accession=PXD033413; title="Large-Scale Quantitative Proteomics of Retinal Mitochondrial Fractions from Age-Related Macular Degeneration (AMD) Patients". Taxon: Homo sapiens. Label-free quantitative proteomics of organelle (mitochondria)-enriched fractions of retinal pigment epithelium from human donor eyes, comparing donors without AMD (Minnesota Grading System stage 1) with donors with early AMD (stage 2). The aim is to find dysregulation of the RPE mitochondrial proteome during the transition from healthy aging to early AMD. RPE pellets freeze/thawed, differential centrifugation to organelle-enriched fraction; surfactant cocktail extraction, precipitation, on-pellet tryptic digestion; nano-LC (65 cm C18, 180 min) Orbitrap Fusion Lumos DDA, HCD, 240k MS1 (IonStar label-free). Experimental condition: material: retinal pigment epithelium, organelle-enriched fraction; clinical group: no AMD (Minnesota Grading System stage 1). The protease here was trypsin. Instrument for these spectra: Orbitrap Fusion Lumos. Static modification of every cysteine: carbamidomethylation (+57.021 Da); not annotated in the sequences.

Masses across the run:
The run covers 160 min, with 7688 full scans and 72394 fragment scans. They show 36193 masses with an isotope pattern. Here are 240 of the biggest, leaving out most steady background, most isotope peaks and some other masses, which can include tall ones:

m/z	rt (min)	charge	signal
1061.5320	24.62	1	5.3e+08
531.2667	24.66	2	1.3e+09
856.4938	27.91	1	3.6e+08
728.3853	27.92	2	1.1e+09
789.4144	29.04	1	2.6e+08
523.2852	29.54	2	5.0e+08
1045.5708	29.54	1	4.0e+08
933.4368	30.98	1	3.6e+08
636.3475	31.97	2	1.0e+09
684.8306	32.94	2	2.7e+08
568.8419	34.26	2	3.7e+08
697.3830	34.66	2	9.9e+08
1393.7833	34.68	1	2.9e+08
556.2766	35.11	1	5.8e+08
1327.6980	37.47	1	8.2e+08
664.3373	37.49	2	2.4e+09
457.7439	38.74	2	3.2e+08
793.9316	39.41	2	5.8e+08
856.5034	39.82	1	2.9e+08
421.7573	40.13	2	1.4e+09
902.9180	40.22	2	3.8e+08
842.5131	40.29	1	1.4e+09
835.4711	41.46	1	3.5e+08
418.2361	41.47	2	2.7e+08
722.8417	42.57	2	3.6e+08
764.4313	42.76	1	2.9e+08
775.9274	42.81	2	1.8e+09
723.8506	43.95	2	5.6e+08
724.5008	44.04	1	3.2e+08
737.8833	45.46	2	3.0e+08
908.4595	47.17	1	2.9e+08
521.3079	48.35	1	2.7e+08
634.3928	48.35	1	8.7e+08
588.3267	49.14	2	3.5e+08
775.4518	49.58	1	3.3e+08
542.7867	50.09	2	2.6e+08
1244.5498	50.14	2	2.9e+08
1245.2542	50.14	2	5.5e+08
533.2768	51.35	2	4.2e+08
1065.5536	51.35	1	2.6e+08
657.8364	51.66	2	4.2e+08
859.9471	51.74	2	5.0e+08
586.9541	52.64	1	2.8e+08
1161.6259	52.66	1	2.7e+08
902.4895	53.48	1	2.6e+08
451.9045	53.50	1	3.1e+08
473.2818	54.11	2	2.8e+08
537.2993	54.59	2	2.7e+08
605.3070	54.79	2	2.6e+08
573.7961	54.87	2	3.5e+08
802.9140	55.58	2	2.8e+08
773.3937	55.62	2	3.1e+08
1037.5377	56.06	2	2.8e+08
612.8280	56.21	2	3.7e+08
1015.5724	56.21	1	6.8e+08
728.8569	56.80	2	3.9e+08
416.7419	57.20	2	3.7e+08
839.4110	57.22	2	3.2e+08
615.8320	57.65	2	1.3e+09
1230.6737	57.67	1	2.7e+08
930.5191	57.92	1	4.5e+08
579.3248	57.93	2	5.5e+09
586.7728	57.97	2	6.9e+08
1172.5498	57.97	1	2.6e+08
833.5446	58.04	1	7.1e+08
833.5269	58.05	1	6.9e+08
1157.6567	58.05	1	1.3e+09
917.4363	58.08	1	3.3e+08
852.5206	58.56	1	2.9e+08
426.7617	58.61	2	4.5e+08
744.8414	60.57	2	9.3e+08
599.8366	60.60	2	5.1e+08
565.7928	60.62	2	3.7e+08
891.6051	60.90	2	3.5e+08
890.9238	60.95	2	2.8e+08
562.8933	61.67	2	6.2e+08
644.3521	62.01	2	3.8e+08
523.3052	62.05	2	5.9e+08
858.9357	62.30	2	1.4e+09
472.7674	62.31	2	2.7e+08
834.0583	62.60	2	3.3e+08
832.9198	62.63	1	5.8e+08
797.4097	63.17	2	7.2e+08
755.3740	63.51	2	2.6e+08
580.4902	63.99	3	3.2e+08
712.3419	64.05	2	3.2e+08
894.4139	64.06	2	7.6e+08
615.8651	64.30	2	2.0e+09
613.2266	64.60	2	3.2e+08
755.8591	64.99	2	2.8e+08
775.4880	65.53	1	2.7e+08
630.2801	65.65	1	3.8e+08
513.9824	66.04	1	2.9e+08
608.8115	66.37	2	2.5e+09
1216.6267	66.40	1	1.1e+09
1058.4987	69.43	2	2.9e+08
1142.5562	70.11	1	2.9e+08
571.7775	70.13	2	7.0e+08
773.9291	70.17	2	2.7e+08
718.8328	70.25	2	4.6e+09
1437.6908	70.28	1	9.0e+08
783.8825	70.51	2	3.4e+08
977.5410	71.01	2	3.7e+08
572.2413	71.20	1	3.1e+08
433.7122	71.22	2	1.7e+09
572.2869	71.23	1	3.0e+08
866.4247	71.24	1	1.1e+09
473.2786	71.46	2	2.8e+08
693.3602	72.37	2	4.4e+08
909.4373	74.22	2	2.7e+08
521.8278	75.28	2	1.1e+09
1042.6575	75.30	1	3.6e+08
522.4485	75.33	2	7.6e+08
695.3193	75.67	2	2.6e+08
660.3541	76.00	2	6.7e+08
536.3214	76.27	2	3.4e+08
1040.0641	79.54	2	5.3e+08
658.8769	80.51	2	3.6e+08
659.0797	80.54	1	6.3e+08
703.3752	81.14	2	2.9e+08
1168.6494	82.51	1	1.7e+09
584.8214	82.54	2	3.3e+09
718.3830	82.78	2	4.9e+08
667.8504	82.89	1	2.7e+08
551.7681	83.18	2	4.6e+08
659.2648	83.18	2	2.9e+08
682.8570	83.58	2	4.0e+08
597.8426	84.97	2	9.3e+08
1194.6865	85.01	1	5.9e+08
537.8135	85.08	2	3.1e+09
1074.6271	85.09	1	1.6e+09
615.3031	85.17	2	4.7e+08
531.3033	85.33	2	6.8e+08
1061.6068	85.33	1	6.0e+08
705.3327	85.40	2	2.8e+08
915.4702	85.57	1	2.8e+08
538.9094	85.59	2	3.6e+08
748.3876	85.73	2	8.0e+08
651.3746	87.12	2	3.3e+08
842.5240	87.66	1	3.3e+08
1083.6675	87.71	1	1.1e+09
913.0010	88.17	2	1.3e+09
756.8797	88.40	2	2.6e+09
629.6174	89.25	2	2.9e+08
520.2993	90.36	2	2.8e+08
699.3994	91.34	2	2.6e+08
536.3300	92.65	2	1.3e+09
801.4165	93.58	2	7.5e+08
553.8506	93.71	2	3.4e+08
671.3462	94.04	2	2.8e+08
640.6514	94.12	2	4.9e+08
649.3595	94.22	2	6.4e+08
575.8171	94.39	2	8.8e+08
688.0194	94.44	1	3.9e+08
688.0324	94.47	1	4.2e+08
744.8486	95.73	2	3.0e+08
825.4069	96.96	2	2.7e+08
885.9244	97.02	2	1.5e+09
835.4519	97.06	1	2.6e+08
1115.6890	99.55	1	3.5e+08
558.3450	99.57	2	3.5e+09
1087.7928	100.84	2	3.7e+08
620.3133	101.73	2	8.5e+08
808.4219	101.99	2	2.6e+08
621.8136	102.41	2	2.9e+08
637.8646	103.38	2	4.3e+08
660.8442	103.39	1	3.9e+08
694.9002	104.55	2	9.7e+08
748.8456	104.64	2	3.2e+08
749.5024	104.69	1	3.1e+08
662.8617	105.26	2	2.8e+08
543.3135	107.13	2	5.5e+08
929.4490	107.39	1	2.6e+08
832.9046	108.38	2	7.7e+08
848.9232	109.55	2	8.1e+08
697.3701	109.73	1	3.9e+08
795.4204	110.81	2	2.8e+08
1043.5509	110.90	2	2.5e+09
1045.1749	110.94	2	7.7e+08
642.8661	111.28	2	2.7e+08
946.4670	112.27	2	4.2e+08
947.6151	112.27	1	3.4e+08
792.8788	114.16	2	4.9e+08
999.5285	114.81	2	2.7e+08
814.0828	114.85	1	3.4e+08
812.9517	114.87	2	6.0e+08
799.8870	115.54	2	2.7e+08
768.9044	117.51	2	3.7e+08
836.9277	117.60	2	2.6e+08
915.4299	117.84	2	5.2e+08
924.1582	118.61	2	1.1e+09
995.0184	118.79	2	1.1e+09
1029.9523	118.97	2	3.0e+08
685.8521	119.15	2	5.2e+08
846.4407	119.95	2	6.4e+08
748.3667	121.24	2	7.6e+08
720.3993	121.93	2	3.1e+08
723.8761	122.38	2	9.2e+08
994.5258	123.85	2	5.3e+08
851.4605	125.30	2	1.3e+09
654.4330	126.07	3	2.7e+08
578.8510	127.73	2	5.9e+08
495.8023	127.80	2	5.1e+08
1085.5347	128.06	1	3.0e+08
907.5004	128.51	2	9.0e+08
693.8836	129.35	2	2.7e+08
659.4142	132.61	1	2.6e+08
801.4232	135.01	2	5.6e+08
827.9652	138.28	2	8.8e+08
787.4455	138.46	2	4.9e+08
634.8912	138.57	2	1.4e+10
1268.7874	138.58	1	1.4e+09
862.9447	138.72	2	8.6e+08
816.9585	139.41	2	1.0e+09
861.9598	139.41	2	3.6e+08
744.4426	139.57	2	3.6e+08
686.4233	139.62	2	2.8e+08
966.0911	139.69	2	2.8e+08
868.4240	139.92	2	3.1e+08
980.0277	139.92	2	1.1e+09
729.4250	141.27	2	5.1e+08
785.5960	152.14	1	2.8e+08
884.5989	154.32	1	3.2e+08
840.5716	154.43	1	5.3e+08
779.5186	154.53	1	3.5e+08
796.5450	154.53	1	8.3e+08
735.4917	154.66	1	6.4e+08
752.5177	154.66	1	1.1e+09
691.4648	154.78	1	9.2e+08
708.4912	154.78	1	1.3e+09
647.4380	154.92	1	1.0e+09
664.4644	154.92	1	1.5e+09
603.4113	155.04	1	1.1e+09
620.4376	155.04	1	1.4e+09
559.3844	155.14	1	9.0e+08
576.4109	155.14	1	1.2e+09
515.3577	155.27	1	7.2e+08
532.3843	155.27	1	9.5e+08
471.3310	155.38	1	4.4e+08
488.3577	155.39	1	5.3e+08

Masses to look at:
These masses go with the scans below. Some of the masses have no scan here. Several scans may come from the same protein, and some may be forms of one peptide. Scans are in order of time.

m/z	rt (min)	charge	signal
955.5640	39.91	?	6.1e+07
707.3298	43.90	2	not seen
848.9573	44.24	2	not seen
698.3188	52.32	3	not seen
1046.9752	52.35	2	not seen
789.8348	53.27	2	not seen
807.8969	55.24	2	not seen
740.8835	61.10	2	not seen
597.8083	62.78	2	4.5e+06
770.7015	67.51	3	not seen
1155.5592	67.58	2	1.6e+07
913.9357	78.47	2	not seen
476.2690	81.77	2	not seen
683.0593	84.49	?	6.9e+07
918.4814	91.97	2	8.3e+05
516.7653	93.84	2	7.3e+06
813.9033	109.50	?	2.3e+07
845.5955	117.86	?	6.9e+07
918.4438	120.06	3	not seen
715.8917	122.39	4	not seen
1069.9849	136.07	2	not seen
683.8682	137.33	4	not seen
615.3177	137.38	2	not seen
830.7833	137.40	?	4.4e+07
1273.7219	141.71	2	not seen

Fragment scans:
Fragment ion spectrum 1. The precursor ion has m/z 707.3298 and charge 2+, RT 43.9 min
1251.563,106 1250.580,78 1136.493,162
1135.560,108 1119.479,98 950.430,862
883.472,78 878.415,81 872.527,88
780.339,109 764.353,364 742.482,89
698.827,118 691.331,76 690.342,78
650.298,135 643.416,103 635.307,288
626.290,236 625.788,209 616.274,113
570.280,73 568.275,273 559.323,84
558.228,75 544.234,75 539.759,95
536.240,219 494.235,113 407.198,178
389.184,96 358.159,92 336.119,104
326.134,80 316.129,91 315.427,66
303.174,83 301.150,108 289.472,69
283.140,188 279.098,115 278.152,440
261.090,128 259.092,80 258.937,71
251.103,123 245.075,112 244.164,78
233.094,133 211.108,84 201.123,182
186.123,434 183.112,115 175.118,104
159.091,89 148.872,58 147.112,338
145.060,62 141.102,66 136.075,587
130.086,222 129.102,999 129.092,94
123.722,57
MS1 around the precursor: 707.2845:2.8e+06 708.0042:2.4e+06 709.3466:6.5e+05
Peptide: KEEESKFEEMK
Reliability: high, 90%
From: Nucleobindin-2 (NUCB2, P80303)
Marked peaks:
1251.563,106(?) 1250.580,78(?) 1136.493,162(b9)
1135.560,108(?) 1119.479,98(b9-NH3) 950.430,862(?)
883.472,78(?) 878.415,81(b7) 872.527,88(?)
780.339,109(?) 764.353,364(?) 742.482,89(?)
698.827,118(p-NH3^2) 691.331,76(?) 690.342,78(?)
650.298,135(?) 643.416,103(?) 635.307,288(?)
626.290,236(?) 625.788,209(?) 616.274,113(?)
570.280,73(?) 568.275,273(?) 559.323,84(?)
558.228,75(?) 544.234,75(?) 539.759,95(?)
536.240,219(y4) 494.235,113(?) 407.198,178(y3)
389.184,96(y3-H2O) 358.159,92(?) 336.119,104(?)
326.134,80(?) 316.129,91(?) 315.427,66(?)
303.174,83(?) 301.150,108(?) 289.472,69(?)
283.140,188(?) 279.098,115(?) 278.152,440(y2)
261.090,128(?) 259.092,80(?) 258.937,71(?)
251.103,123(?) 245.075,112(?) 244.164,78(?)
233.094,133(?) 211.108,84(?) 201.123,182(?)
186.123,434(?) 183.112,115(?) 175.118,104(?)
159.091,89(?) 148.872,58(?) 147.112,338(y1)
145.060,62(?) 141.102,66(?) 136.075,587(?)
130.086,222(y1-NH3) 129.102,999(y1-H2O) 129.092,94(?)
123.722,57(?)

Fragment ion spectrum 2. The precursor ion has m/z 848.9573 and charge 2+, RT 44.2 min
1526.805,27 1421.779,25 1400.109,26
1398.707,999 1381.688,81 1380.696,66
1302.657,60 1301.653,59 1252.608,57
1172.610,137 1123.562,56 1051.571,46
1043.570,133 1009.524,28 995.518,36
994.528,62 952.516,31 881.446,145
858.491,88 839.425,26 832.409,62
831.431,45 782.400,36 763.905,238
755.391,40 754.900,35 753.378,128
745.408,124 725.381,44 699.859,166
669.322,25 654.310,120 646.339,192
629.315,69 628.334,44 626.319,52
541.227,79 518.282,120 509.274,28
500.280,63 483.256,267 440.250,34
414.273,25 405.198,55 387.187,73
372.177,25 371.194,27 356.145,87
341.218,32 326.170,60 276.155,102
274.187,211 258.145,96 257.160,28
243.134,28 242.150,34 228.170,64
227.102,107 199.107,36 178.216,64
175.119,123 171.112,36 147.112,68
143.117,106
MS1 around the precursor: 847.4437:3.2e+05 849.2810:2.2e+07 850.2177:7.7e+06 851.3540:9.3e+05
Peptide: AVKPEEGQLVQLEEK
Reliability: very high, 99%
From: ATP-binding cassette sub-family C member 5 (ABCC5, O15440)
Marked peaks:
1526.805,27(y13) 1421.779,25(?) 1400.109,26(?)
1398.707,999(y12) 1381.688,81(y12-NH3) 1380.696,66(y12-H2O)
1302.657,60(y11+i) 1301.653,59(y11) 1252.608,57(?)
1172.610,137(y10) 1123.562,56(?) 1051.571,46(b10)
1043.570,133(y9) 1009.524,28(?) 995.518,36(?)
994.528,62(?) 952.516,31(b9) 881.446,145(?)
858.491,88(y7) 839.425,26(b8) 832.409,62(?)
831.431,45(?) 782.400,36(?) 763.905,238(y13^2)
755.391,40(y13-NH3^2) 754.900,35(y13-H2O^2) 753.378,128(?)
745.408,124(y6) 725.381,44(?) 699.859,166(y12^2)
669.322,25(?) 654.310,120(int PEEGQL) 646.339,192(y5)
629.315,69(y5-NH3) 628.334,44(y5-H2O) 626.319,52(?)
541.227,79(int PEEGQ) 518.282,120(y4) 509.274,28(?)
500.280,63(?) 483.256,267(?) 440.250,34(?)
414.273,25(?) 405.198,55(y3) 387.187,73(y3-H2O)
372.177,25(int LEE) 371.194,27(int QLE) 356.145,87(int PEE)
341.218,32(int QLV) 326.170,60(?) 276.155,102(y2)
274.187,211(?) 258.145,96(y2-H2O) 257.160,28(?)
243.134,28(int LE) 242.150,34(int QL) 228.170,64(int VK)
227.102,107(int PE) 199.107,36(int PE-CO) 178.216,64(?)
175.119,123(?) 171.112,36(b2) 147.112,68(y1)
143.117,106(a2)

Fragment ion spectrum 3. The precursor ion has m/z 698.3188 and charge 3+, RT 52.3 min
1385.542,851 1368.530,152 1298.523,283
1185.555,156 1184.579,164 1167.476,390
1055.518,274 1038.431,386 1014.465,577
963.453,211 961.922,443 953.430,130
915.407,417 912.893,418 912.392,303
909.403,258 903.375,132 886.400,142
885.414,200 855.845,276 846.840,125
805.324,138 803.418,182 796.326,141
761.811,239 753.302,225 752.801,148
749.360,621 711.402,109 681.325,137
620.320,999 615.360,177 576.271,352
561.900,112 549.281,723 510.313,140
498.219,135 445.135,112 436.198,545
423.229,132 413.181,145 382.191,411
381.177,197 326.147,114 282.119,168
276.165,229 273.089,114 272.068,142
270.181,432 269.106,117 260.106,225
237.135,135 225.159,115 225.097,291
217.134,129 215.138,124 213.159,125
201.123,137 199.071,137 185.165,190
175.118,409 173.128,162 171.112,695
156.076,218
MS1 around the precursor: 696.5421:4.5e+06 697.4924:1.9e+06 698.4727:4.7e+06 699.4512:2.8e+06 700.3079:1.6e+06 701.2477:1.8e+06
Peptide: AVVLTSHSMEECEALCTR
Reliability: very high, 99%
From: Retinal-specific phospholipid-transporting ATPase ABCA4 (ABCA4, P78363)
Marked peaks:
1385.542,851(y11) 1368.530,152(y11-NH3) 1298.523,283(y10)
1185.555,156(?) 1184.579,164(?) 1167.476,390(y9)
1055.518,274(b10) 1038.431,386(y8) 1014.465,577(?)
963.453,211(?) 961.922,443(y16^2) 953.430,130(?)
915.407,417(?) 912.893,418(y15^2+i) 912.392,303(y15^2)
909.403,258(y7) 903.375,132(y15-H2O^2) 886.400,142(?)
885.414,200(?) 855.845,276(y14^2) 846.840,125(y14-H2O^2)
805.324,138(y13^2) 803.418,182(?) 796.326,141(y13-H2O^2)
761.811,239(y12^2) 753.302,225(y12-NH3^2) 752.801,148(y12-H2O^2)
749.360,621(y6) 711.402,109(?) 681.325,137(?)
620.320,999(y5) 615.360,177(?) 576.271,352(?)
561.900,112(?) 549.281,723(y4) 510.313,140(?)
498.219,135(?) 445.135,112(?) 436.198,545(y3)
423.229,132(?) 413.181,145(int TSHS) 382.191,411(?)
381.177,197(?) 326.147,114(int TSH) 282.119,168(?)
276.165,229(y2) 273.089,114(?) 272.068,142(?)
270.181,432(b3) 269.106,117(?) 260.106,225(?)
237.135,135(?) 225.159,115(?) 225.097,291(int SH)
217.134,129(?) 215.138,124(int LT) 213.159,125(int VL)
201.123,137(?) 199.071,137(?) 185.165,190(int VL-CO)
175.118,409(y1) 173.128,162(?) 171.112,695(b2)
156.076,218(?)

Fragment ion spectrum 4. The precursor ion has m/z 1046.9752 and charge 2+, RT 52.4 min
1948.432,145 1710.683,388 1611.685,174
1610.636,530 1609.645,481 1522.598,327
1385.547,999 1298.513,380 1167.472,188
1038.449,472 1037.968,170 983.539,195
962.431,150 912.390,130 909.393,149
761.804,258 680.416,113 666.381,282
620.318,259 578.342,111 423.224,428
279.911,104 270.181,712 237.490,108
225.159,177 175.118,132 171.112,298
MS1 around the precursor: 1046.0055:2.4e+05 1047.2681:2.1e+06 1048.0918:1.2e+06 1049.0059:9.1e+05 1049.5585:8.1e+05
Same neutral mass as scan 3, at another charge and at about the same time. The peaks in common include scan 3's y1, y5, y7, y9, y10, y11, y12^2 and y15^2.
Peptide: AVVLTSHSMEECEALCTR
Reliability: very high, 99%
From: Retinal-specific phospholipid-transporting ATPase ABCA4 (ABCA4, P78363)
Marked peaks:
1948.432,145(?) 1710.683,388(y14) 1611.685,174(?)
1610.636,530(y13+i) 1609.645,481(y13) 1522.598,327(y12)
1385.547,999(y11) 1298.513,380(y10) 1167.472,188(y9)
1038.449,472(?) 1037.968,170(p-H2O^2) 983.539,195(?)
962.431,150(?) 912.390,130(y15^2) 909.393,149(y7)
761.804,258(y12^2) 680.416,113(?) 666.381,282(?)
620.318,259(y5) 578.342,111(?) 423.224,428(?)
279.911,104(?) 270.181,712(b3) 237.490,108(?)
225.159,177(?) 175.118,132(y1) 171.112,298(b2)

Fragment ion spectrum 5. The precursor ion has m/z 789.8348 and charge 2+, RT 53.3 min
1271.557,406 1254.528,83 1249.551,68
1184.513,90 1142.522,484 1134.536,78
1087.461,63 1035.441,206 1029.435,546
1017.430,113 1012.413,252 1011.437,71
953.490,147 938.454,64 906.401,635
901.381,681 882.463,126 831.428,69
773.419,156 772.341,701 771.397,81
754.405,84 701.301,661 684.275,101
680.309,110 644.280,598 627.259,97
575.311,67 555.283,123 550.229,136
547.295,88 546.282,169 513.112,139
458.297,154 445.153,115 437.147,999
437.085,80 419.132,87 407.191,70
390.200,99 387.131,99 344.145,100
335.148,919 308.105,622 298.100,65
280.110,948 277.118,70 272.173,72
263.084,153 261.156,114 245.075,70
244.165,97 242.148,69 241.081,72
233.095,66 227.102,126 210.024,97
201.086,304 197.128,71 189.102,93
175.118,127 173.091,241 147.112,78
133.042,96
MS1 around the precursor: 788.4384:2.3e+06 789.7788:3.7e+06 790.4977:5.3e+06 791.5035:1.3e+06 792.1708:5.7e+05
Peptide: CFELQEAGPPDCR
Reliability: very high, 99%
From: Autotaxin (ENPP2, Q13822)
Marked peaks:
1271.557,406(y11) 1254.528,83(y11-NH3) 1249.551,68(?)
1184.513,90(?) 1142.522,484(y10) 1134.536,78(?)
1087.461,63(?) 1035.441,206(?) 1029.435,546(y9)
1017.430,113(?) 1012.413,252(y9-NH3) 1011.437,71(?)
953.490,147(?) 938.454,64(?) 906.401,635(?)
901.381,681(y8) 882.463,126(?) 831.428,69(?)
773.419,156(?) 772.341,701(y7) 771.397,81(?)
754.405,84(?) 701.301,661(y6) 684.275,101(y6-NH3)
680.309,110(?) 644.280,598(y5) 627.259,97(y5-NH3)
575.311,67(?) 555.283,123(?) 550.229,136(b4)
547.295,88(?) 546.282,169(?) 513.112,139(?)
458.297,154(?) 445.153,115(?) 437.147,999(b3)
437.085,80(?) 419.132,87(b3-H2O) 407.191,70(?)
390.200,99(int FEL) 387.131,99(?) 344.145,100(?)
335.148,919(y2) 308.105,622(b2) 298.100,65(?)
280.110,948(a2) 277.118,70(int FE) 272.173,72(?)
263.084,153(?) 261.156,114(?) 245.075,70(?)
244.165,97(?) 242.148,69(int LQ) 241.081,72(?)
233.095,66(?) 227.102,126(?) 210.024,97(?)
201.086,304(int EA) 197.128,71(?) 189.102,93(?)
175.118,127(y1) 173.091,241(int EA-CO) 147.112,78(?)
133.042,96(a1)

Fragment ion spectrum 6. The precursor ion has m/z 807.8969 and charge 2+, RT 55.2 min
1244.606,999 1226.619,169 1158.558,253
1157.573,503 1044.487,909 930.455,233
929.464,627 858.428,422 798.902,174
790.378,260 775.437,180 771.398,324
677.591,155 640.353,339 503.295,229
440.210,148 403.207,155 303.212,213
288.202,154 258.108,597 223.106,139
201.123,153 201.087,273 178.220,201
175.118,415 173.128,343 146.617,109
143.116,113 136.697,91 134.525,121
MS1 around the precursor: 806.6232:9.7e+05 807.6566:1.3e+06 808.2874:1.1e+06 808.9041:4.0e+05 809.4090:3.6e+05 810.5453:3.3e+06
Peptide: AEGLSLDASMHSQLR
Reliability: very high, 99%
From: ATP-binding cassette sub-family C member 5 (ABCC5, O15440)
Marked peaks:
1244.606,999(y11) 1226.619,169(?) 1158.558,253(?)
1157.573,503(y10) 1044.487,909(y9) 930.455,233(?)
929.464,627(y8) 858.428,422(y7) 798.902,174(p-H2O^2)
790.378,260(?) 775.437,180(?) 771.398,324(y6)
677.591,155(?) 640.353,339(y5) 503.295,229(y4)
440.210,148(b5-H2O) 403.207,155(?) 303.212,213(?)
288.202,154(y2) 258.108,597(b3) 223.106,139(?)
201.123,153(int LS) 201.087,273(b2) 178.220,201(?)
175.118,415(y1) 173.128,343(int LS-CO) 146.617,109(?)
143.116,113(?) 136.697,91(?) 134.525,121(?)

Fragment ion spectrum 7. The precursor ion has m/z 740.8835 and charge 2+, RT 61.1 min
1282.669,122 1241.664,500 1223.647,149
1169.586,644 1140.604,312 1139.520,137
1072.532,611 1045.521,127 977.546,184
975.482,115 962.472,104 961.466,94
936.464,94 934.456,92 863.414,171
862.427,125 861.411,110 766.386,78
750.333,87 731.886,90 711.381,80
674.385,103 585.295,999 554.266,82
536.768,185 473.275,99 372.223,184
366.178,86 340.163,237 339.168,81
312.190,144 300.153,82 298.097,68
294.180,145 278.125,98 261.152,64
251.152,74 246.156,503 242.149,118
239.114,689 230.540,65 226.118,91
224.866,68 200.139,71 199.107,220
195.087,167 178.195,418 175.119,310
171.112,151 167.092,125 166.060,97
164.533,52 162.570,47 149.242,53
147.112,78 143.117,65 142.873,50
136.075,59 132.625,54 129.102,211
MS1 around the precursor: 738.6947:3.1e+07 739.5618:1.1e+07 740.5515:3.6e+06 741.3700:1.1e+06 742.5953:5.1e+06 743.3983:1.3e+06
Peptide: TPLPPGEDVIASER
Reliability: high, 90%
From: Trafficking protein particle complex subunit 11 (TRAPPC11, Q7Z392)
Marked peaks:
1282.669,122(y12) 1241.664,500(?) 1223.647,149(?)
1169.586,644(y11) 1140.604,312(?) 1139.520,137(?)
1072.532,611(y10) 1045.521,127(?) 977.546,184(?)
975.482,115(y9) 962.472,104(?) 961.466,94(?)
936.464,94(?) 934.456,92(?) 863.414,171(?)
862.427,125(?) 861.411,110(?) 766.386,78(?)
750.333,87(?) 731.886,90(p-H2O^2) 711.381,80(?)
674.385,103(y6) 585.295,999(y11^2) 554.266,82(?)
536.768,185(y10^2) 473.275,99(?) 372.223,184(?)
366.178,86(?) 340.163,237(?) 339.168,81(?)
312.190,144(b3) 300.153,82(?) 298.097,68(?)
294.180,145(b3-H2O) 278.125,98(?) 261.152,64(?)
251.152,74(?) 246.156,503(?) 242.149,118(?)
239.114,689(?) 230.540,65(?) 226.118,91(?)
224.866,68(?) 200.139,71(?) 199.107,220(b2)
195.087,167(?) 178.195,418(?) 175.119,310(y1)
171.112,151(a2) 167.092,125(?) 166.060,97(?)
164.533,52(?) 162.570,47(?) 149.242,53(?)
147.112,78(?) 143.117,65(?) 142.873,50(?)
136.075,59(?) 132.625,54(?) 129.102,211(?)

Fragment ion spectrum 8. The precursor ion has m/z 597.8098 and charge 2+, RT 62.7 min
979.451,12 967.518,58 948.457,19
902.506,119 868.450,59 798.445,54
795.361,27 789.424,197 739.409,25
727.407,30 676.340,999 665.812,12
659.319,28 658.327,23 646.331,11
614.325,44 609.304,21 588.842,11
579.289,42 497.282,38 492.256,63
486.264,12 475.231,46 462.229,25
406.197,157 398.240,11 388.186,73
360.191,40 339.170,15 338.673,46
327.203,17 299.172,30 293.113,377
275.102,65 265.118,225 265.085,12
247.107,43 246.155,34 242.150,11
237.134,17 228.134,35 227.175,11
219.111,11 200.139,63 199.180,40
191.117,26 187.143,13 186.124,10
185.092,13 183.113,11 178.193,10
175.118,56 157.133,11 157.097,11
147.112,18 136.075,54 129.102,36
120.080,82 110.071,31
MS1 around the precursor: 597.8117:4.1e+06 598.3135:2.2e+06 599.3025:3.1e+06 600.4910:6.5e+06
Peptide: EYIIPSPGYR
Reliability: very high, 99%
From: ATP-binding cassette sub-family C member 5 (ABCC5, O15440)
Marked peaks:
979.451,12(?) 967.518,58(?) 948.457,19(?)
902.506,119(y8) 868.450,59(?) 798.445,54(?)
795.361,27(?) 789.424,197(y7) 739.409,25(?)
727.407,30(?) 676.340,999(y6) 665.812,12(?)
659.319,28(y6-NH3) 658.327,23(y6-H2O) 646.331,11(?)
614.325,44(?) 609.304,21(?) 588.842,11(?)
579.289,42(y5) 497.282,38(?) 492.256,63(y4)
486.264,12(?) 475.231,46(y4-NH3) 462.229,25(?)
406.197,157(b3) 398.240,11(?) 388.186,73(b3-H2O)
360.191,40(?) 339.170,15(?) 338.673,46(y6^2)
327.203,17(?) 299.172,30(?) 293.113,377(b2)
275.102,65(b2-H2O) 265.118,225(a2) 265.085,12(?)
247.107,43(?) 246.155,34(?) 242.150,11(?)
237.134,17(?) 228.134,35(?) 227.175,11(int II)
219.111,11(?) 200.139,63(?) 199.180,40(int II-CO)
191.117,26(?) 187.143,13(?) 186.124,10(?)
185.092,13(int PS) 183.113,11(?) 178.193,10(?)
175.118,56(y1) 157.133,11(?) 157.097,11(int PS-CO)
147.112,18(?) 136.075,54(immonium Y) 129.102,36(?)
120.080,82(?) 110.071,31(?)
Apparently also in the isolation window: NLVEELPQPR, charge 2, m/z 597.83; its peaks: 228.13 b2; 327.20 b3; 497.28 y4; 739.41 y6; 868.45 y7; 967.52 y8

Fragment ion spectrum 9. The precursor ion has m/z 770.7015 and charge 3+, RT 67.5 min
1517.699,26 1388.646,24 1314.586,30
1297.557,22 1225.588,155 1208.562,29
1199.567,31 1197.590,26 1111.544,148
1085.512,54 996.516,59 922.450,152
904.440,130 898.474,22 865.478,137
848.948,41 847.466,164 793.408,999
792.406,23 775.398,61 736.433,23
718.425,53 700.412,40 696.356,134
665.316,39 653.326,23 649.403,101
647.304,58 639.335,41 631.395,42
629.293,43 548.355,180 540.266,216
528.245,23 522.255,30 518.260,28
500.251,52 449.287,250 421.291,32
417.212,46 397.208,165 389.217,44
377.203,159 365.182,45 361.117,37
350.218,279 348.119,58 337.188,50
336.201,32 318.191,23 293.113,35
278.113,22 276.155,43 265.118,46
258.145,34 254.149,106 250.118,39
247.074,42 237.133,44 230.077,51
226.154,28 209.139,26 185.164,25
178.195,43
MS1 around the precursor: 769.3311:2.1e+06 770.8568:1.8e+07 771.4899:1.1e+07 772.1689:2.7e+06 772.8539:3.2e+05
Peptide: VIHVVTSEMDNYEPGVYTEK
Reliability: very high, 99%
From: Catenin alpha-1 (CTNNA1, P35221)
Marked peaks:
1517.699,26(b13) 1388.646,24(b12) 1314.586,30(y11)
1297.557,22(y11-NH3) 1225.588,155(b11) 1208.562,29(b11-NH3)
1199.567,31(y10) 1197.590,26(a11) 1111.544,148(b10)
1085.512,54(y9) 996.516,59(b9) 922.450,152(y8)
904.440,130(y8-H2O) 898.474,22(?) 865.478,137(b8)
848.948,41(?) 847.466,164(b8-H2O) 793.408,999(y7)
792.406,23(?) 775.398,61(y7-H2O) 736.433,23(b7)
718.425,53(b7-H2O) 700.412,40(?) 696.356,134(y6)
665.316,39(?) 653.326,23(?) 649.403,101(b6)
647.304,58(int PGVYTE) 639.335,41(y5) 631.395,42(b6-H2O)
629.293,43(?) 548.355,180(b5) 540.266,216(y4)
528.245,23(?) 522.255,30(y4-H2O) 518.260,28(int PGVYT)
500.251,52(?) 449.287,250(b4) 421.291,32(a4)
417.212,46(int PGVY) 397.208,165(y7^2) 389.217,44(?)
377.203,159(y3) 365.182,45(?) 361.117,37(int MDN)
350.218,279(b3) 348.119,58(?) 337.188,50(?)
336.201,32(int HVV) 318.191,23(?) 293.113,35(int YE)
278.113,22(int NY) 276.155,43(y2) 265.118,46(int YT)
258.145,34(y2-H2O) 254.149,106(int PGV) 250.118,39(int NY-CO)
247.074,42(int MD) 237.133,44(int HV) 230.077,51(int DN)
226.154,28(?) 209.139,26(int HV-CO) 185.164,25(a2)
178.195,43(?)

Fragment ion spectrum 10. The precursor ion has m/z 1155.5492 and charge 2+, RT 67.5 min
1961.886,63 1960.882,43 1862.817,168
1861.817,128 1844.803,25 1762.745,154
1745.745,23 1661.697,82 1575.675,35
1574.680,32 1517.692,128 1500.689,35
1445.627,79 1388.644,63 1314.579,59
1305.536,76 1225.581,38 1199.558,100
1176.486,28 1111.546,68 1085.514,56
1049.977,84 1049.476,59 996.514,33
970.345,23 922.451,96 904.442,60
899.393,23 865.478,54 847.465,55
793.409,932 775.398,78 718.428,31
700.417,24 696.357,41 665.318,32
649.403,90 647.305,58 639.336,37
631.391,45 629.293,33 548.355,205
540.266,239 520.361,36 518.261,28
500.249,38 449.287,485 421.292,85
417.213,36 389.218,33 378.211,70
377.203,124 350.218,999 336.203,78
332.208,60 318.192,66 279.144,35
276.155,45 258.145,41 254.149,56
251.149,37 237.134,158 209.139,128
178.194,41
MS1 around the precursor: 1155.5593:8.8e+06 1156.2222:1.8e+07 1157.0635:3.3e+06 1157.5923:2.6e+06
Same neutral mass as scan 9, in a different charge state and at about the same time. Recurring here: scan 9's y4, y5, y6, y7, y8, y9, y10 and y11.
Peptide: VIHVVTSEMDNYEPGVYTEK
Reliability: very high, 99%
From: Catenin alpha-1 (CTNNA1, P35221)
Marked peaks:
1961.886,63(y17+i) 1960.882,43(y17) 1862.817,168(y16+i)
1861.817,128(y16) 1844.803,25(y16-NH3) 1762.745,154(y15)
1745.745,23(?) 1661.697,82(y14) 1575.675,35(y13+i)
1574.680,32(y13) 1517.692,128(b13) 1500.689,35(?)
1445.627,79(y12) 1388.644,63(b12) 1314.579,59(y11)
1305.536,76(?) 1225.581,38(b11) 1199.558,100(y10)
1176.486,28(?) 1111.546,68(b10) 1085.514,56(y9)
1049.977,84(y18^2+i) 1049.476,59(y18^2) 996.514,33(b9)
970.345,23(?) 922.451,96(y8) 904.442,60(y8-H2O)
899.393,23(?) 865.478,54(b8) 847.465,55(b8-H2O)
793.409,932(y7) 775.398,78(y7-H2O) 718.428,31(b7-H2O)
700.417,24(?) 696.357,41(y6) 665.318,32(?)
649.403,90(b6) 647.305,58(int PGVYTE) 639.336,37(y5)
631.391,45(b6-H2O) 629.293,33(?) 548.355,205(b5)
540.266,239(y4) 520.361,36(a5) 518.261,28(int PGVYT)
500.249,38(?) 449.287,485(b4) 421.292,85(a4)
417.213,36(int PGVY) 389.218,33(?) 378.211,70(?)
377.203,124(y3) 350.218,999(b3) 336.203,78(int HVV)
332.208,60(b3-H2O) 318.192,66(?) 279.144,35(?)
276.155,45(y2) 258.145,41(y2-H2O) 254.149,56(int PGV)
251.149,37(int IH) 237.134,158(int HV) 209.139,128(int HV-CO)
178.194,41(?)

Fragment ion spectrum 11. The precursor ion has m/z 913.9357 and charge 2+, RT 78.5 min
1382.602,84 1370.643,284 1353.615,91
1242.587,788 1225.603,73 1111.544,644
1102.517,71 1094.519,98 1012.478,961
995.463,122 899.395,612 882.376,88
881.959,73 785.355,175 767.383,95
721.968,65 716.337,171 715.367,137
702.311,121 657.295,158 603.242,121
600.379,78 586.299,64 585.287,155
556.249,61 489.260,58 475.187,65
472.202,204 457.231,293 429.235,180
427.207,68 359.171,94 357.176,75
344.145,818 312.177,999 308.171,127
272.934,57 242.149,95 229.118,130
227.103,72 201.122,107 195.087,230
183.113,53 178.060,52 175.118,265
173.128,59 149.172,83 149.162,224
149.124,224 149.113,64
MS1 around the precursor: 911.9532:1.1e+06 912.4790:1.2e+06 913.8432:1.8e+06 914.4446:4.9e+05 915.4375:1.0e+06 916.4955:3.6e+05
Peptide: IDDLQMVLNQTEDHR
Reliability: very high, 99%
From: V-type proton ATPase 116 kDa subunit a 1 (ATP6V0A1, Q93050)
Marked peaks:
1382.602,84(?) 1370.643,284(y11) 1353.615,91(y11-NH3)
1242.587,788(y10) 1225.603,73(?) 1111.544,644(y9)
1102.517,71(?) 1094.519,98(y9-NH3) 1012.478,961(y8)
995.463,122(y8-NH3) 899.395,612(y7) 882.376,88(y7-NH3)
881.959,73(?) 785.355,175(y6) 767.383,95(?)
721.968,65(?) 716.337,171(?) 715.367,137(?)
702.311,121(?) 657.295,158(y5) 603.242,121(?)
600.379,78(?) 586.299,64(?) 585.287,155(b5)
556.249,61(y4) 489.260,58(?) 475.187,65(?)
472.202,204(int DDLQ) 457.231,293(b4) 429.235,180(a4)
427.207,68(y3) 359.171,94(int QMV) 357.176,75(int DLQ)
344.145,818(b3) 312.177,999(y2) 308.171,127(?)
272.934,57(?) 242.149,95(int LQ) 229.118,130(b2)
227.103,72(?) 201.122,107(a2) 195.087,230(?)
183.113,53(?) 178.060,52(?) 175.118,265(y1)
173.128,59(?) 149.172,83(?) 149.162,224(?)
149.124,224(?) 149.113,64(?)

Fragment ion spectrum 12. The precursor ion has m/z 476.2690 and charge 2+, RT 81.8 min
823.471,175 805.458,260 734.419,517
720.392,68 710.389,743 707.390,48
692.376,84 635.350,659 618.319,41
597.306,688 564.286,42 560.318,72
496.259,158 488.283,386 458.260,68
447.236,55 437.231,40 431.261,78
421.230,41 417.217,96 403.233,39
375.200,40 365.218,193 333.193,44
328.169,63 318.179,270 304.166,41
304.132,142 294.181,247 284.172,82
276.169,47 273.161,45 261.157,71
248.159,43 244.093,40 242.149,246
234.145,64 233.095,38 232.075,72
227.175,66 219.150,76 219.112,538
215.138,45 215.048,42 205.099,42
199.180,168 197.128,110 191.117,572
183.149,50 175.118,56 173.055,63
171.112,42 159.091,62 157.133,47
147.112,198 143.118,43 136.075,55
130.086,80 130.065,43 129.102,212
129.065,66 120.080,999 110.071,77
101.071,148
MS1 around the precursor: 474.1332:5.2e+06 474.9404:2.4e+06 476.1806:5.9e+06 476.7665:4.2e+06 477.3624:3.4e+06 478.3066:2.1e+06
Peptide: GAILTMAFK
Reliability: very high, 99%
From: ATP-binding cassette sub-family C member 5 (ABCC5, O15440)
Marked peaks:
823.471,175(y7) 805.458,260(y7-H2O) 734.419,517(?)
720.392,68(?) 710.389,743(y6) 707.390,48(?)
692.376,84(y6-H2O) 635.350,659(?) 618.319,41(?)
597.306,688(y5) 564.286,42(?) 560.318,72(?)
496.259,158(y4) 488.283,386(?) 458.260,68(?)
447.236,55(?) 437.231,40(?) 431.261,78(?)
421.230,41(?) 417.217,96(int LTMA) 403.233,39(y7-H2O^2)
375.200,40(?) 365.218,193(y3) 333.193,44(?)
328.169,63(?) 318.179,270(?) 304.166,41(?)
304.132,142(int TMA) 294.181,247(y2) 284.172,82(?)
276.169,47(y2-H2O) 273.161,45(?) 261.157,71(?)
248.159,43(?) 244.093,40(?) 242.149,246(b3)
234.145,64(?) 233.095,38(int TM) 232.075,72(?)
227.175,66(int IL) 219.150,76(?) 219.112,538(?)
215.138,45(int LT) 215.048,42(?) 205.099,42(int TM-CO)
199.180,168(int IL-CO) 197.128,110(int LT-H2O) 191.117,572(?)
183.149,50(?) 175.118,56(?) 173.055,63(?)
171.112,42(?) 159.091,62(?) 157.133,47(?)
147.112,198(y1) 143.118,43(?) 136.075,55(?)
130.086,80(y1-NH3) 130.065,43(?) 129.102,212(y1-H2O)
129.065,66(b2) 120.080,999(immonium F) 110.071,77(?)
101.071,148(a2)
Apparently also in the isolation window: FAVFGLGNK, charge 2, m/z 476.76; its peaks: 219.11 b2; 261.16 y2; 318.18 b3; 431.26 y4; 488.28 y5; 635.35 b6; 734.42 y7

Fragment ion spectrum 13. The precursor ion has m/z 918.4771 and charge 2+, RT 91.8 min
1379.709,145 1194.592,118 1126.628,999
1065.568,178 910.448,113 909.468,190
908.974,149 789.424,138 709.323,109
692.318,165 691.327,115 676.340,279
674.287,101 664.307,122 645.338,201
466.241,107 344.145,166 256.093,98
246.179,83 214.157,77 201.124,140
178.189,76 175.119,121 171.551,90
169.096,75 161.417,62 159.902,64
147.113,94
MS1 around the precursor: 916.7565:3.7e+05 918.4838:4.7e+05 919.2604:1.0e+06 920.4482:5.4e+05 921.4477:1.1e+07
Against scan 8, the neutral mass is about 641.33 Da heavier. The peaks in common include that scan's y1, y6 and y7.
Peptide: DIDIGKEYIIPSPGYR
Reliability: high, 90%
From: ATP-binding cassette sub-family C member 5 (ABCC5, O15440)
Marked peaks:
1379.709,145(y12) 1194.592,118(?) 1126.628,999(?)
1065.568,178(y9) 910.448,113(?) 909.468,190(p-H2O^2)
908.974,149(?) 789.424,138(y7) 709.323,109(?)
692.318,165(?) 691.327,115(?) 676.340,279(y6)
674.287,101(?) 664.307,122(?) 645.338,201(?)
466.241,107(?) 344.145,166(b3) 256.093,98(?)
246.179,83(?) 214.157,77(?) 201.124,140(a2)
178.189,76(?) 175.119,121(y1) 171.551,90(?)
169.096,75(?) 161.417,62(?) 159.902,64(?)
147.113,94(?)

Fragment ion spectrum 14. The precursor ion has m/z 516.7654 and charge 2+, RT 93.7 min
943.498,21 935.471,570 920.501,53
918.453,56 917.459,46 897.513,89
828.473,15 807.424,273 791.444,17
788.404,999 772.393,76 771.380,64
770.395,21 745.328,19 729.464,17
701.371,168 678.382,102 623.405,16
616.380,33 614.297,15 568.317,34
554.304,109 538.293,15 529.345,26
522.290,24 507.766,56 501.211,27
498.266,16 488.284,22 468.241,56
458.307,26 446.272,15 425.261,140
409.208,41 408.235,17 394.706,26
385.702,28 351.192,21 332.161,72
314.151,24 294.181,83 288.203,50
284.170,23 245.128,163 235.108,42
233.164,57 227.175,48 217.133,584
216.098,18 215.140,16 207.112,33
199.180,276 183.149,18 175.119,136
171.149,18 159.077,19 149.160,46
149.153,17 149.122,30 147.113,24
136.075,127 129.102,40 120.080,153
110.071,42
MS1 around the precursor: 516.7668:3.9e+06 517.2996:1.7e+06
Peptide: PFSFEHIR
Reliability: very high, 99%
From: V-type proton ATPase 116 kDa subunit a 1 (ATP6V0A1, Q93050)
Marked peaks:
943.498,21(?) 935.471,570(y7) 920.501,53(?)
918.453,56(y7-NH3) 917.459,46(y7-H2O) 897.513,89(?)
828.473,15(?) 807.424,273(?) 791.444,17(?)
788.404,999(y6) 772.393,76(?) 771.380,64(y6-NH3)
770.395,21(y6-H2O) 745.328,19(b6) 729.464,17(?)
701.371,168(y5) 678.382,102(?) 623.405,16(?)
616.380,33(?) 614.297,15(?) 568.317,34(?)
554.304,109(y4) 538.293,15(?) 529.345,26(?)
522.290,24(?) 507.766,56(p-H2O^2) 501.211,27(int SFEH)
498.266,16(?) 488.284,22(?) 468.241,56(y7^2)
458.307,26(?) 446.272,15(?) 425.261,140(y3)
409.208,41(?) 408.235,17(y3-NH3) 394.706,26(y6^2)
385.702,28(y6-H2O^2) 351.192,21(y5^2) 332.161,72(b3)
314.151,24(b3-H2O) 294.181,83(?) 288.203,50(y2)
284.170,23(?) 245.128,163(b2) 235.108,42(int FS)
233.164,57(?) 227.175,48(?) 217.133,584(a2)
216.098,18(?) 215.140,16(?) 207.112,33(int FS-CO)
199.180,276(?) 183.149,18(?) 175.119,136(y1)
171.149,18(?) 159.077,19(?) 149.160,46(?)
149.153,17(?) 149.122,30(?) 147.113,24(?)
136.075,127(?) 129.102,40(?) 120.080,153(immonium F)
110.071,42(immonium H)

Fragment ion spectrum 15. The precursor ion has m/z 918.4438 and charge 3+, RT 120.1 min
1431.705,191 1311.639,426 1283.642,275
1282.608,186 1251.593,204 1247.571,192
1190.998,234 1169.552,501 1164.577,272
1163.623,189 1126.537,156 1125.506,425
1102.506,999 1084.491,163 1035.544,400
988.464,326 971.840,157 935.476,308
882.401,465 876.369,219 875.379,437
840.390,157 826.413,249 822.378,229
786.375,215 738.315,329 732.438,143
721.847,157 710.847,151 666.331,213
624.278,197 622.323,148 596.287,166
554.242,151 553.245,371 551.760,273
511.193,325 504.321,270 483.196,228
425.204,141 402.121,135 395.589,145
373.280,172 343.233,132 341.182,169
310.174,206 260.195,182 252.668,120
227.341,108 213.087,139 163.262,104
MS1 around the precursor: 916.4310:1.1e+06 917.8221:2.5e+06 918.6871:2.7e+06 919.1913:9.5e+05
Peptide: (pyro)-QFDHLNHLNPDKFESTDLDMLIK
Reliability: very high, 99%
From: Nucleobindin-2 (NUCB2, P80303)
Marked peaks:
1431.705,191(?) 1311.639,426(y11) 1283.642,275(?)
1282.608,186(?) 1251.593,204(?) 1247.571,192(b21^2)
1190.998,234(?) 1169.552,501(?) 1164.577,272(y10)
1163.623,189(?) 1126.537,156(?) 1125.506,425(b19^2)
1102.506,999(b9) 1084.491,163(b9-H2O) 1035.544,400(y9)
988.464,326(b8) 971.840,157(?) 935.476,308(?)
882.401,465(?) 876.369,219(?) 875.379,437(b7)
840.390,157(?) 826.413,249(y14^2) 822.378,229(?)
786.375,215(b13-H2O^2) 738.315,329(b6) 732.438,143(y6)
721.847,157(b12^2) 710.847,151(?) 666.331,213(?)
624.278,197(b5) 622.323,148(?) 596.287,166(?)
554.242,151(?) 553.245,371(?) 551.760,273(b9^2)
511.193,325(b4) 504.321,270(y4) 483.196,228(a4)
425.204,141(?) 402.121,135(?) 395.589,145(?)
373.280,172(y3) 343.233,132(?) 341.182,169(int PDK)
310.174,206(y5^2) 260.195,182(y2) 252.668,120(y4^2)
227.341,108(?) 213.087,139(int PD) 163.262,104(?)

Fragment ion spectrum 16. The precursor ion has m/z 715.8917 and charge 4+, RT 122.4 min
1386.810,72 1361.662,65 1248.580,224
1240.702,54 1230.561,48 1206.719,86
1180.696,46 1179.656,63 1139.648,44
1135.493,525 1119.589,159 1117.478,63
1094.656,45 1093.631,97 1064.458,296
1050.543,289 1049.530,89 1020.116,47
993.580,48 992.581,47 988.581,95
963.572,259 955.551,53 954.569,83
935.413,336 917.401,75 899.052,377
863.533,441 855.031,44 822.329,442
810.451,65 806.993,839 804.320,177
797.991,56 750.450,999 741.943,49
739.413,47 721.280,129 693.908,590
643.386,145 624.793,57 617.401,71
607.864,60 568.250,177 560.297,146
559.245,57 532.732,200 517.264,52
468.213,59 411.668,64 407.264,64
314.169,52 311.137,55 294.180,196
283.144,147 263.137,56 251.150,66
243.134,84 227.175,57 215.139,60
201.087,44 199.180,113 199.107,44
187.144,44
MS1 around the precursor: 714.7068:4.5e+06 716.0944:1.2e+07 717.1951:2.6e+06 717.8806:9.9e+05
Peptide: KTCESDTLEALLLTASERPKPLLFK
Reliability: very high, 99%
From: UDP-glucose:glycoprotein glucosyltransferase 1 (UGGT1, Q9NYU2)
Marked peaks:
1386.810,72(y12) 1361.662,65(b12) 1248.580,224(b11)
1240.702,54(?) 1230.561,48(b11-H2O) 1206.719,86(?)
1180.696,46(?) 1179.656,63(?) 1139.648,44(?)
1135.493,525(b10) 1119.589,159(?) 1117.478,63(b10-H2O)
1094.656,45(?) 1093.631,97(?) 1064.458,296(b9)
1050.543,289(?) 1049.530,89(b19-H2O^2) 1020.116,47(y18^2)
993.580,48(?) 992.581,47(?) 988.581,95(?)
963.572,259(y17^2) 955.551,53(?) 954.569,83(y17-H2O^2)
935.413,336(b8) 917.401,75(b8-H2O) 899.052,377(y16^2)
863.533,441(y15^2) 855.031,44(?) 822.329,442(b7)
810.451,65(?) 806.993,839(y14^2) 804.320,177(b7-H2O)
797.991,56(y14-H2O^2) 750.450,999(y13^2) 741.943,49(y13-NH3^2)
739.413,47(?) 721.280,129(b6) 693.908,590(y12^2)
643.386,145(y11^2) 624.793,57(b11^2) 617.401,71(y5)
607.864,60(y10^2) 568.250,177(b10^2) 560.297,146(?)
559.245,57(b10-H2O^2) 532.732,200(b9^2) 517.264,52(?)
468.213,59(b8^2) 411.668,64(b7^2) 407.264,64(y3)
314.169,52(int LEA) 311.137,55(?) 294.180,196(y2)
283.144,147(?) 263.137,56(?) 251.150,66(?)
243.134,84(int LE) 227.175,57(int LL) 215.139,60(int TL)
201.087,44(int EA) 199.180,113(int LL-CO) 199.107,44(?)
187.144,44(int TL-CO)

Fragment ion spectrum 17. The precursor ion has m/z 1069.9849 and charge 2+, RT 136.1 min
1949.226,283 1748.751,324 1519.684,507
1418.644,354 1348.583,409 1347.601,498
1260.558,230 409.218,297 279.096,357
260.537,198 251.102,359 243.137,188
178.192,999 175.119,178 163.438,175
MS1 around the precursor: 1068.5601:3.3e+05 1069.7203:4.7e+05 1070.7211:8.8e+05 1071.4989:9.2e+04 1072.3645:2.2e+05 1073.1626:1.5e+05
Peptide: DYLDLTASNNFFVDDYAR
Reliability: high, 90%
From: UDP-glucose:glycoprotein glucosyltransferase 1 (UGGT1, Q9NYU2)
Marked peaks:
1949.226,283(?) 1748.751,324(?) 1519.684,507(y13)
1418.644,354(y12) 1348.583,409(?) 1347.601,498(y11)
1260.558,230(y10) 409.218,297(y3) 279.096,357(b2)
260.537,198(?) 251.102,359(a2) 243.137,188(?)
178.192,999(?) 175.119,178(y1) 163.438,175(?)

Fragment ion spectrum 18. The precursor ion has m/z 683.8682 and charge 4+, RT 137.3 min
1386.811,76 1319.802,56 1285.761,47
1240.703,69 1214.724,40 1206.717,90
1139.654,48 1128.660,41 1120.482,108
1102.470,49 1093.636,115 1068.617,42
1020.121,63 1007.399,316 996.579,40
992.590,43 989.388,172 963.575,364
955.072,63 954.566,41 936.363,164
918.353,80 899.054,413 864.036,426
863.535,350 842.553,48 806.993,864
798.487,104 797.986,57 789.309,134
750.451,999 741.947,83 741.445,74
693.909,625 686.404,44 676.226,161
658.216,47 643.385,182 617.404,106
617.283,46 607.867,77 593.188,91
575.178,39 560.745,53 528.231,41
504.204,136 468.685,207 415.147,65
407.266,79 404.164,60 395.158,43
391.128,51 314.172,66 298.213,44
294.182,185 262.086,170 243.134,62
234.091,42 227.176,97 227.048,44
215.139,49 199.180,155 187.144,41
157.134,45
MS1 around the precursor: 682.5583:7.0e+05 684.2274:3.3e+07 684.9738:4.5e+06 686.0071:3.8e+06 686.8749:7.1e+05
Relative to scan 16, this peptide measures about 128.09 Da lighter. Shared peaks include scan 16's y12, y12^2, y13^2, y14^2, y15^2, y16^2, y17^2 and y18^2. Moved by the same mass: scan 16's b6 to 593.19 (b5 here), b9 to 936.36 (b8 here), b10 to 1007.40 (b9 here), b11 to 1120.48 (b10 here).
Peptide: TCESDTLEALLLTASERPKPLLFK
Reliability: very high, 99%
From: UDP-glucose:glycoprotein glucosyltransferase 1 (UGGT1, Q9NYU2)
Marked peaks:
1386.811,76(y12) 1319.802,56(?) 1285.761,47(y11)
1240.703,69(?) 1214.724,40(y10) 1206.717,90(?)
1139.654,48(?) 1128.660,41(?) 1120.482,108(b10)
1102.470,49(b10-H2O) 1093.636,115(?) 1068.617,42(?)
1020.121,63(y18^2) 1007.399,316(b9) 996.579,40(?)
992.590,43(?) 989.388,172(b9-H2O) 963.575,364(y17^2)
955.072,63(y17-H2O^2+i) 954.566,41(y17-H2O^2) 936.363,164(b8)
918.353,80(b8-H2O) 899.054,413(y16^2) 864.036,426(y15^2+i)
863.535,350(y15^2) 842.553,48(y7) 806.993,864(y14^2)
798.487,104(y14-NH3^2) 797.986,57(y14-H2O^2) 789.309,134(b7-H2O)
750.451,999(y13^2) 741.947,83(y13-H2O^2+i) 741.445,74(y13-H2O^2)
693.909,625(y12^2) 686.404,44(?) 676.226,161(b6-H2O)
658.216,47(?) 643.385,182(y11^2) 617.404,106(y5)
617.283,46(?) 607.867,77(y10^2) 593.188,91(b5)
575.178,39(b5-H2O) 560.745,53(?) 528.231,41(?)
504.204,136(?) 468.685,207(?) 415.147,65(?)
407.266,79(y3) 404.164,60(?) 395.158,43(?)
391.128,51(b3) 314.172,66(int LEA) 298.213,44(int ALL)
294.182,185(y2) 262.086,170(b2) 243.134,62(int LE)
234.091,42(a2) 227.176,97(int LL) 227.048,44(?)
215.139,49(int TL) 199.180,155(int LL-CO) 187.144,41(int TL-CO)
157.134,45(?)

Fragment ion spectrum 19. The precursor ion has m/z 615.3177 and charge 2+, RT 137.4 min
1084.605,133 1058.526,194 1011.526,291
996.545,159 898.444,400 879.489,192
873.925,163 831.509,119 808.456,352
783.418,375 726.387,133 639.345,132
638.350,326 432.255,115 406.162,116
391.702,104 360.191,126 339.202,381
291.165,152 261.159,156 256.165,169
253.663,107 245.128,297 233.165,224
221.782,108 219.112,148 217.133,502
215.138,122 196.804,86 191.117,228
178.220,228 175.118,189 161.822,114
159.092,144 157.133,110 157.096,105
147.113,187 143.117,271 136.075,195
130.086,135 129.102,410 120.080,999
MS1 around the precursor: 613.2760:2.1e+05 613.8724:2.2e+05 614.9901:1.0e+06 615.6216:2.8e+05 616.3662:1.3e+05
Peptide: FALDGFFGSLR
Reliability: very high, 99%
From: Hydroxysteroid 11-beta-dehydrogenase 1-like protein (HSD11B1L, Q7Z5J1)
Marked peaks:
1084.605,133(?) 1058.526,194(?) 1011.526,291(y9)
996.545,159(?) 898.444,400(y8) 879.489,192(?)
873.925,163(?) 831.509,119(?) 808.456,352(?)
783.418,375(y7) 726.387,133(y6) 639.345,132(?)
638.350,326(?) 432.255,115(y4) 406.162,116(?)
391.702,104(?) 360.191,126(?) 339.202,381(?)
291.165,152(?) 261.159,156(?) 256.165,169(?)
253.663,107(?) 245.128,297(?) 233.165,224(?)
221.782,108(?) 219.112,148(b2) 217.133,502(?)
215.138,122(?) 196.804,86(?) 191.117,228(a2)
178.220,228(?) 175.118,189(y1) 161.822,114(?)
159.092,144(?) 157.133,110(?) 157.096,105(?)
147.113,187(?) 143.117,271(?) 136.075,195(?)
130.086,135(?) 129.102,410(?) 120.080,999(immonium F)

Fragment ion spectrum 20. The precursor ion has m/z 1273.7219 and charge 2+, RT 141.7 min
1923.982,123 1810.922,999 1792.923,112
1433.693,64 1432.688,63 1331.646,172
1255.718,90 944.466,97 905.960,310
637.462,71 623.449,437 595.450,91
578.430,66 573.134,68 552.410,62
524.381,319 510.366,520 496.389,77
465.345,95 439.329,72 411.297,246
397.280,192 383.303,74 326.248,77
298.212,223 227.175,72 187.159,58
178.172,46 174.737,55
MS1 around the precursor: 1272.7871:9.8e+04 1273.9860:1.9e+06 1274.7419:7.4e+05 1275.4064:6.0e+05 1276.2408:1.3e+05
Peptide: LLALLVIPPAITPGTDQLGMFTHK
Reliability: high, 90%
From: Chitinase domain-containing protein 1 (CHID1, Q9BWS9)
Marked peaks:
1923.982,123(y18) 1810.922,999(y17) 1792.923,112(y17-H2O)
1433.693,64(y13+i) 1432.688,63(y13) 1331.646,172(y12)
1255.718,90(?) 944.466,97(y8-NH3) 905.960,310(y17^2)
637.462,71(?) 623.449,437(b6) 595.450,91(a6)
578.430,66(?) 573.134,68(?) 552.410,62(?)
524.381,319(b5) 510.366,520(?) 496.389,77(a5)
465.345,95(?) 439.329,72(int LLVI) 411.297,246(b4)
397.280,192(int ALLV) 383.303,74(a4) 326.248,77(?)
298.212,223(b3) 227.175,72(b2) 187.159,58(?)
178.172,46(?) 174.737,55(?)

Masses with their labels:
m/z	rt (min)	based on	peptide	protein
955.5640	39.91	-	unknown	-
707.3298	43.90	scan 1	KEEESKFEEMK	NUCB2
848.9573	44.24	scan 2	AVKPEEGQLVQLEEK	ABCC5
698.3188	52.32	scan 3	AVVLTSHSMEECEALCTR	ABCA4
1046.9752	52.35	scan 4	AVVLTSHSMEECEALCTR	ABCA4
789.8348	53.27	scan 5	CFELQEAGPPDCR	ENPP2
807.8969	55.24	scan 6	AEGLSLDASMHSQLR	ABCC5
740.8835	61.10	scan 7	TPLPPGEDVIASER	TRAPPC11
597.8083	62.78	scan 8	EYIIPSPGYR	ABCC5
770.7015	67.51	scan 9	VIHVVTSEMDNYEPGVYTEK	CTNNA1
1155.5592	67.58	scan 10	VIHVVTSEMDNYEPGVYTEK	CTNNA1
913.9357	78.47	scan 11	IDDLQMVLNQTEDHR	ATP6V0A1
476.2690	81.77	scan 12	GAILTMAFK	ABCC5
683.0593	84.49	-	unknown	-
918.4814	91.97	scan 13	DIDIGKEYIIPSPGYR	ABCC5
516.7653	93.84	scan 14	PFSFEHIR	ATP6V0A1
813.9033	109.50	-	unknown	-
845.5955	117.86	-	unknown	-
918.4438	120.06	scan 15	(pyro)-QFDHLNHLNPDKFESTDLDMLIK	NUCB2
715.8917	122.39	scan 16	KTCESDTLEALLLTASERPKPLLFK	UGGT1
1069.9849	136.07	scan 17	DYLDLTASNNFFVDDYAR	UGGT1
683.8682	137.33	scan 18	TCESDTLEALLLTASERPKPLLFK	UGGT1
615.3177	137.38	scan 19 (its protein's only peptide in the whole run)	FALDGFFGSLR	HSD11B1L (rests on one peptide)
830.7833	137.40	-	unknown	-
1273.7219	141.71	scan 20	LLALLVIPPAITPGTDQLGMFTHK	CHID1

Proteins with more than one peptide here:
- Scans 1 and 15: 2 peptides of Nucleobindin-2 (NUCB2, P80303). These scans cover residues 138-160 and 201-211 of its 420 residues.
- Scans 2, 6, 8, 12 and 13: 5 peptides of ATP-binding cassette sub-family C member 5 (ABCC5, O15440). These scans cover residues 3-18, 56-70, 252-260 and 822-836 of its 1437 residues.
- Scans 11 and 14: 2 peptides of V-type proton ATPase 116 kDa subunit a 1 (ATP6V0A1, Q93050). These scans cover residues 265-279 and 824-831 of its 837 residues.
- Scans 16, 17 and 18: 3 peptides of UDP-glucose:glycoprotein glucosyltransferase 1 (UGGT1, Q9NYU2). These scans cover residues 157-181 and 705-722 of its 1555 residues.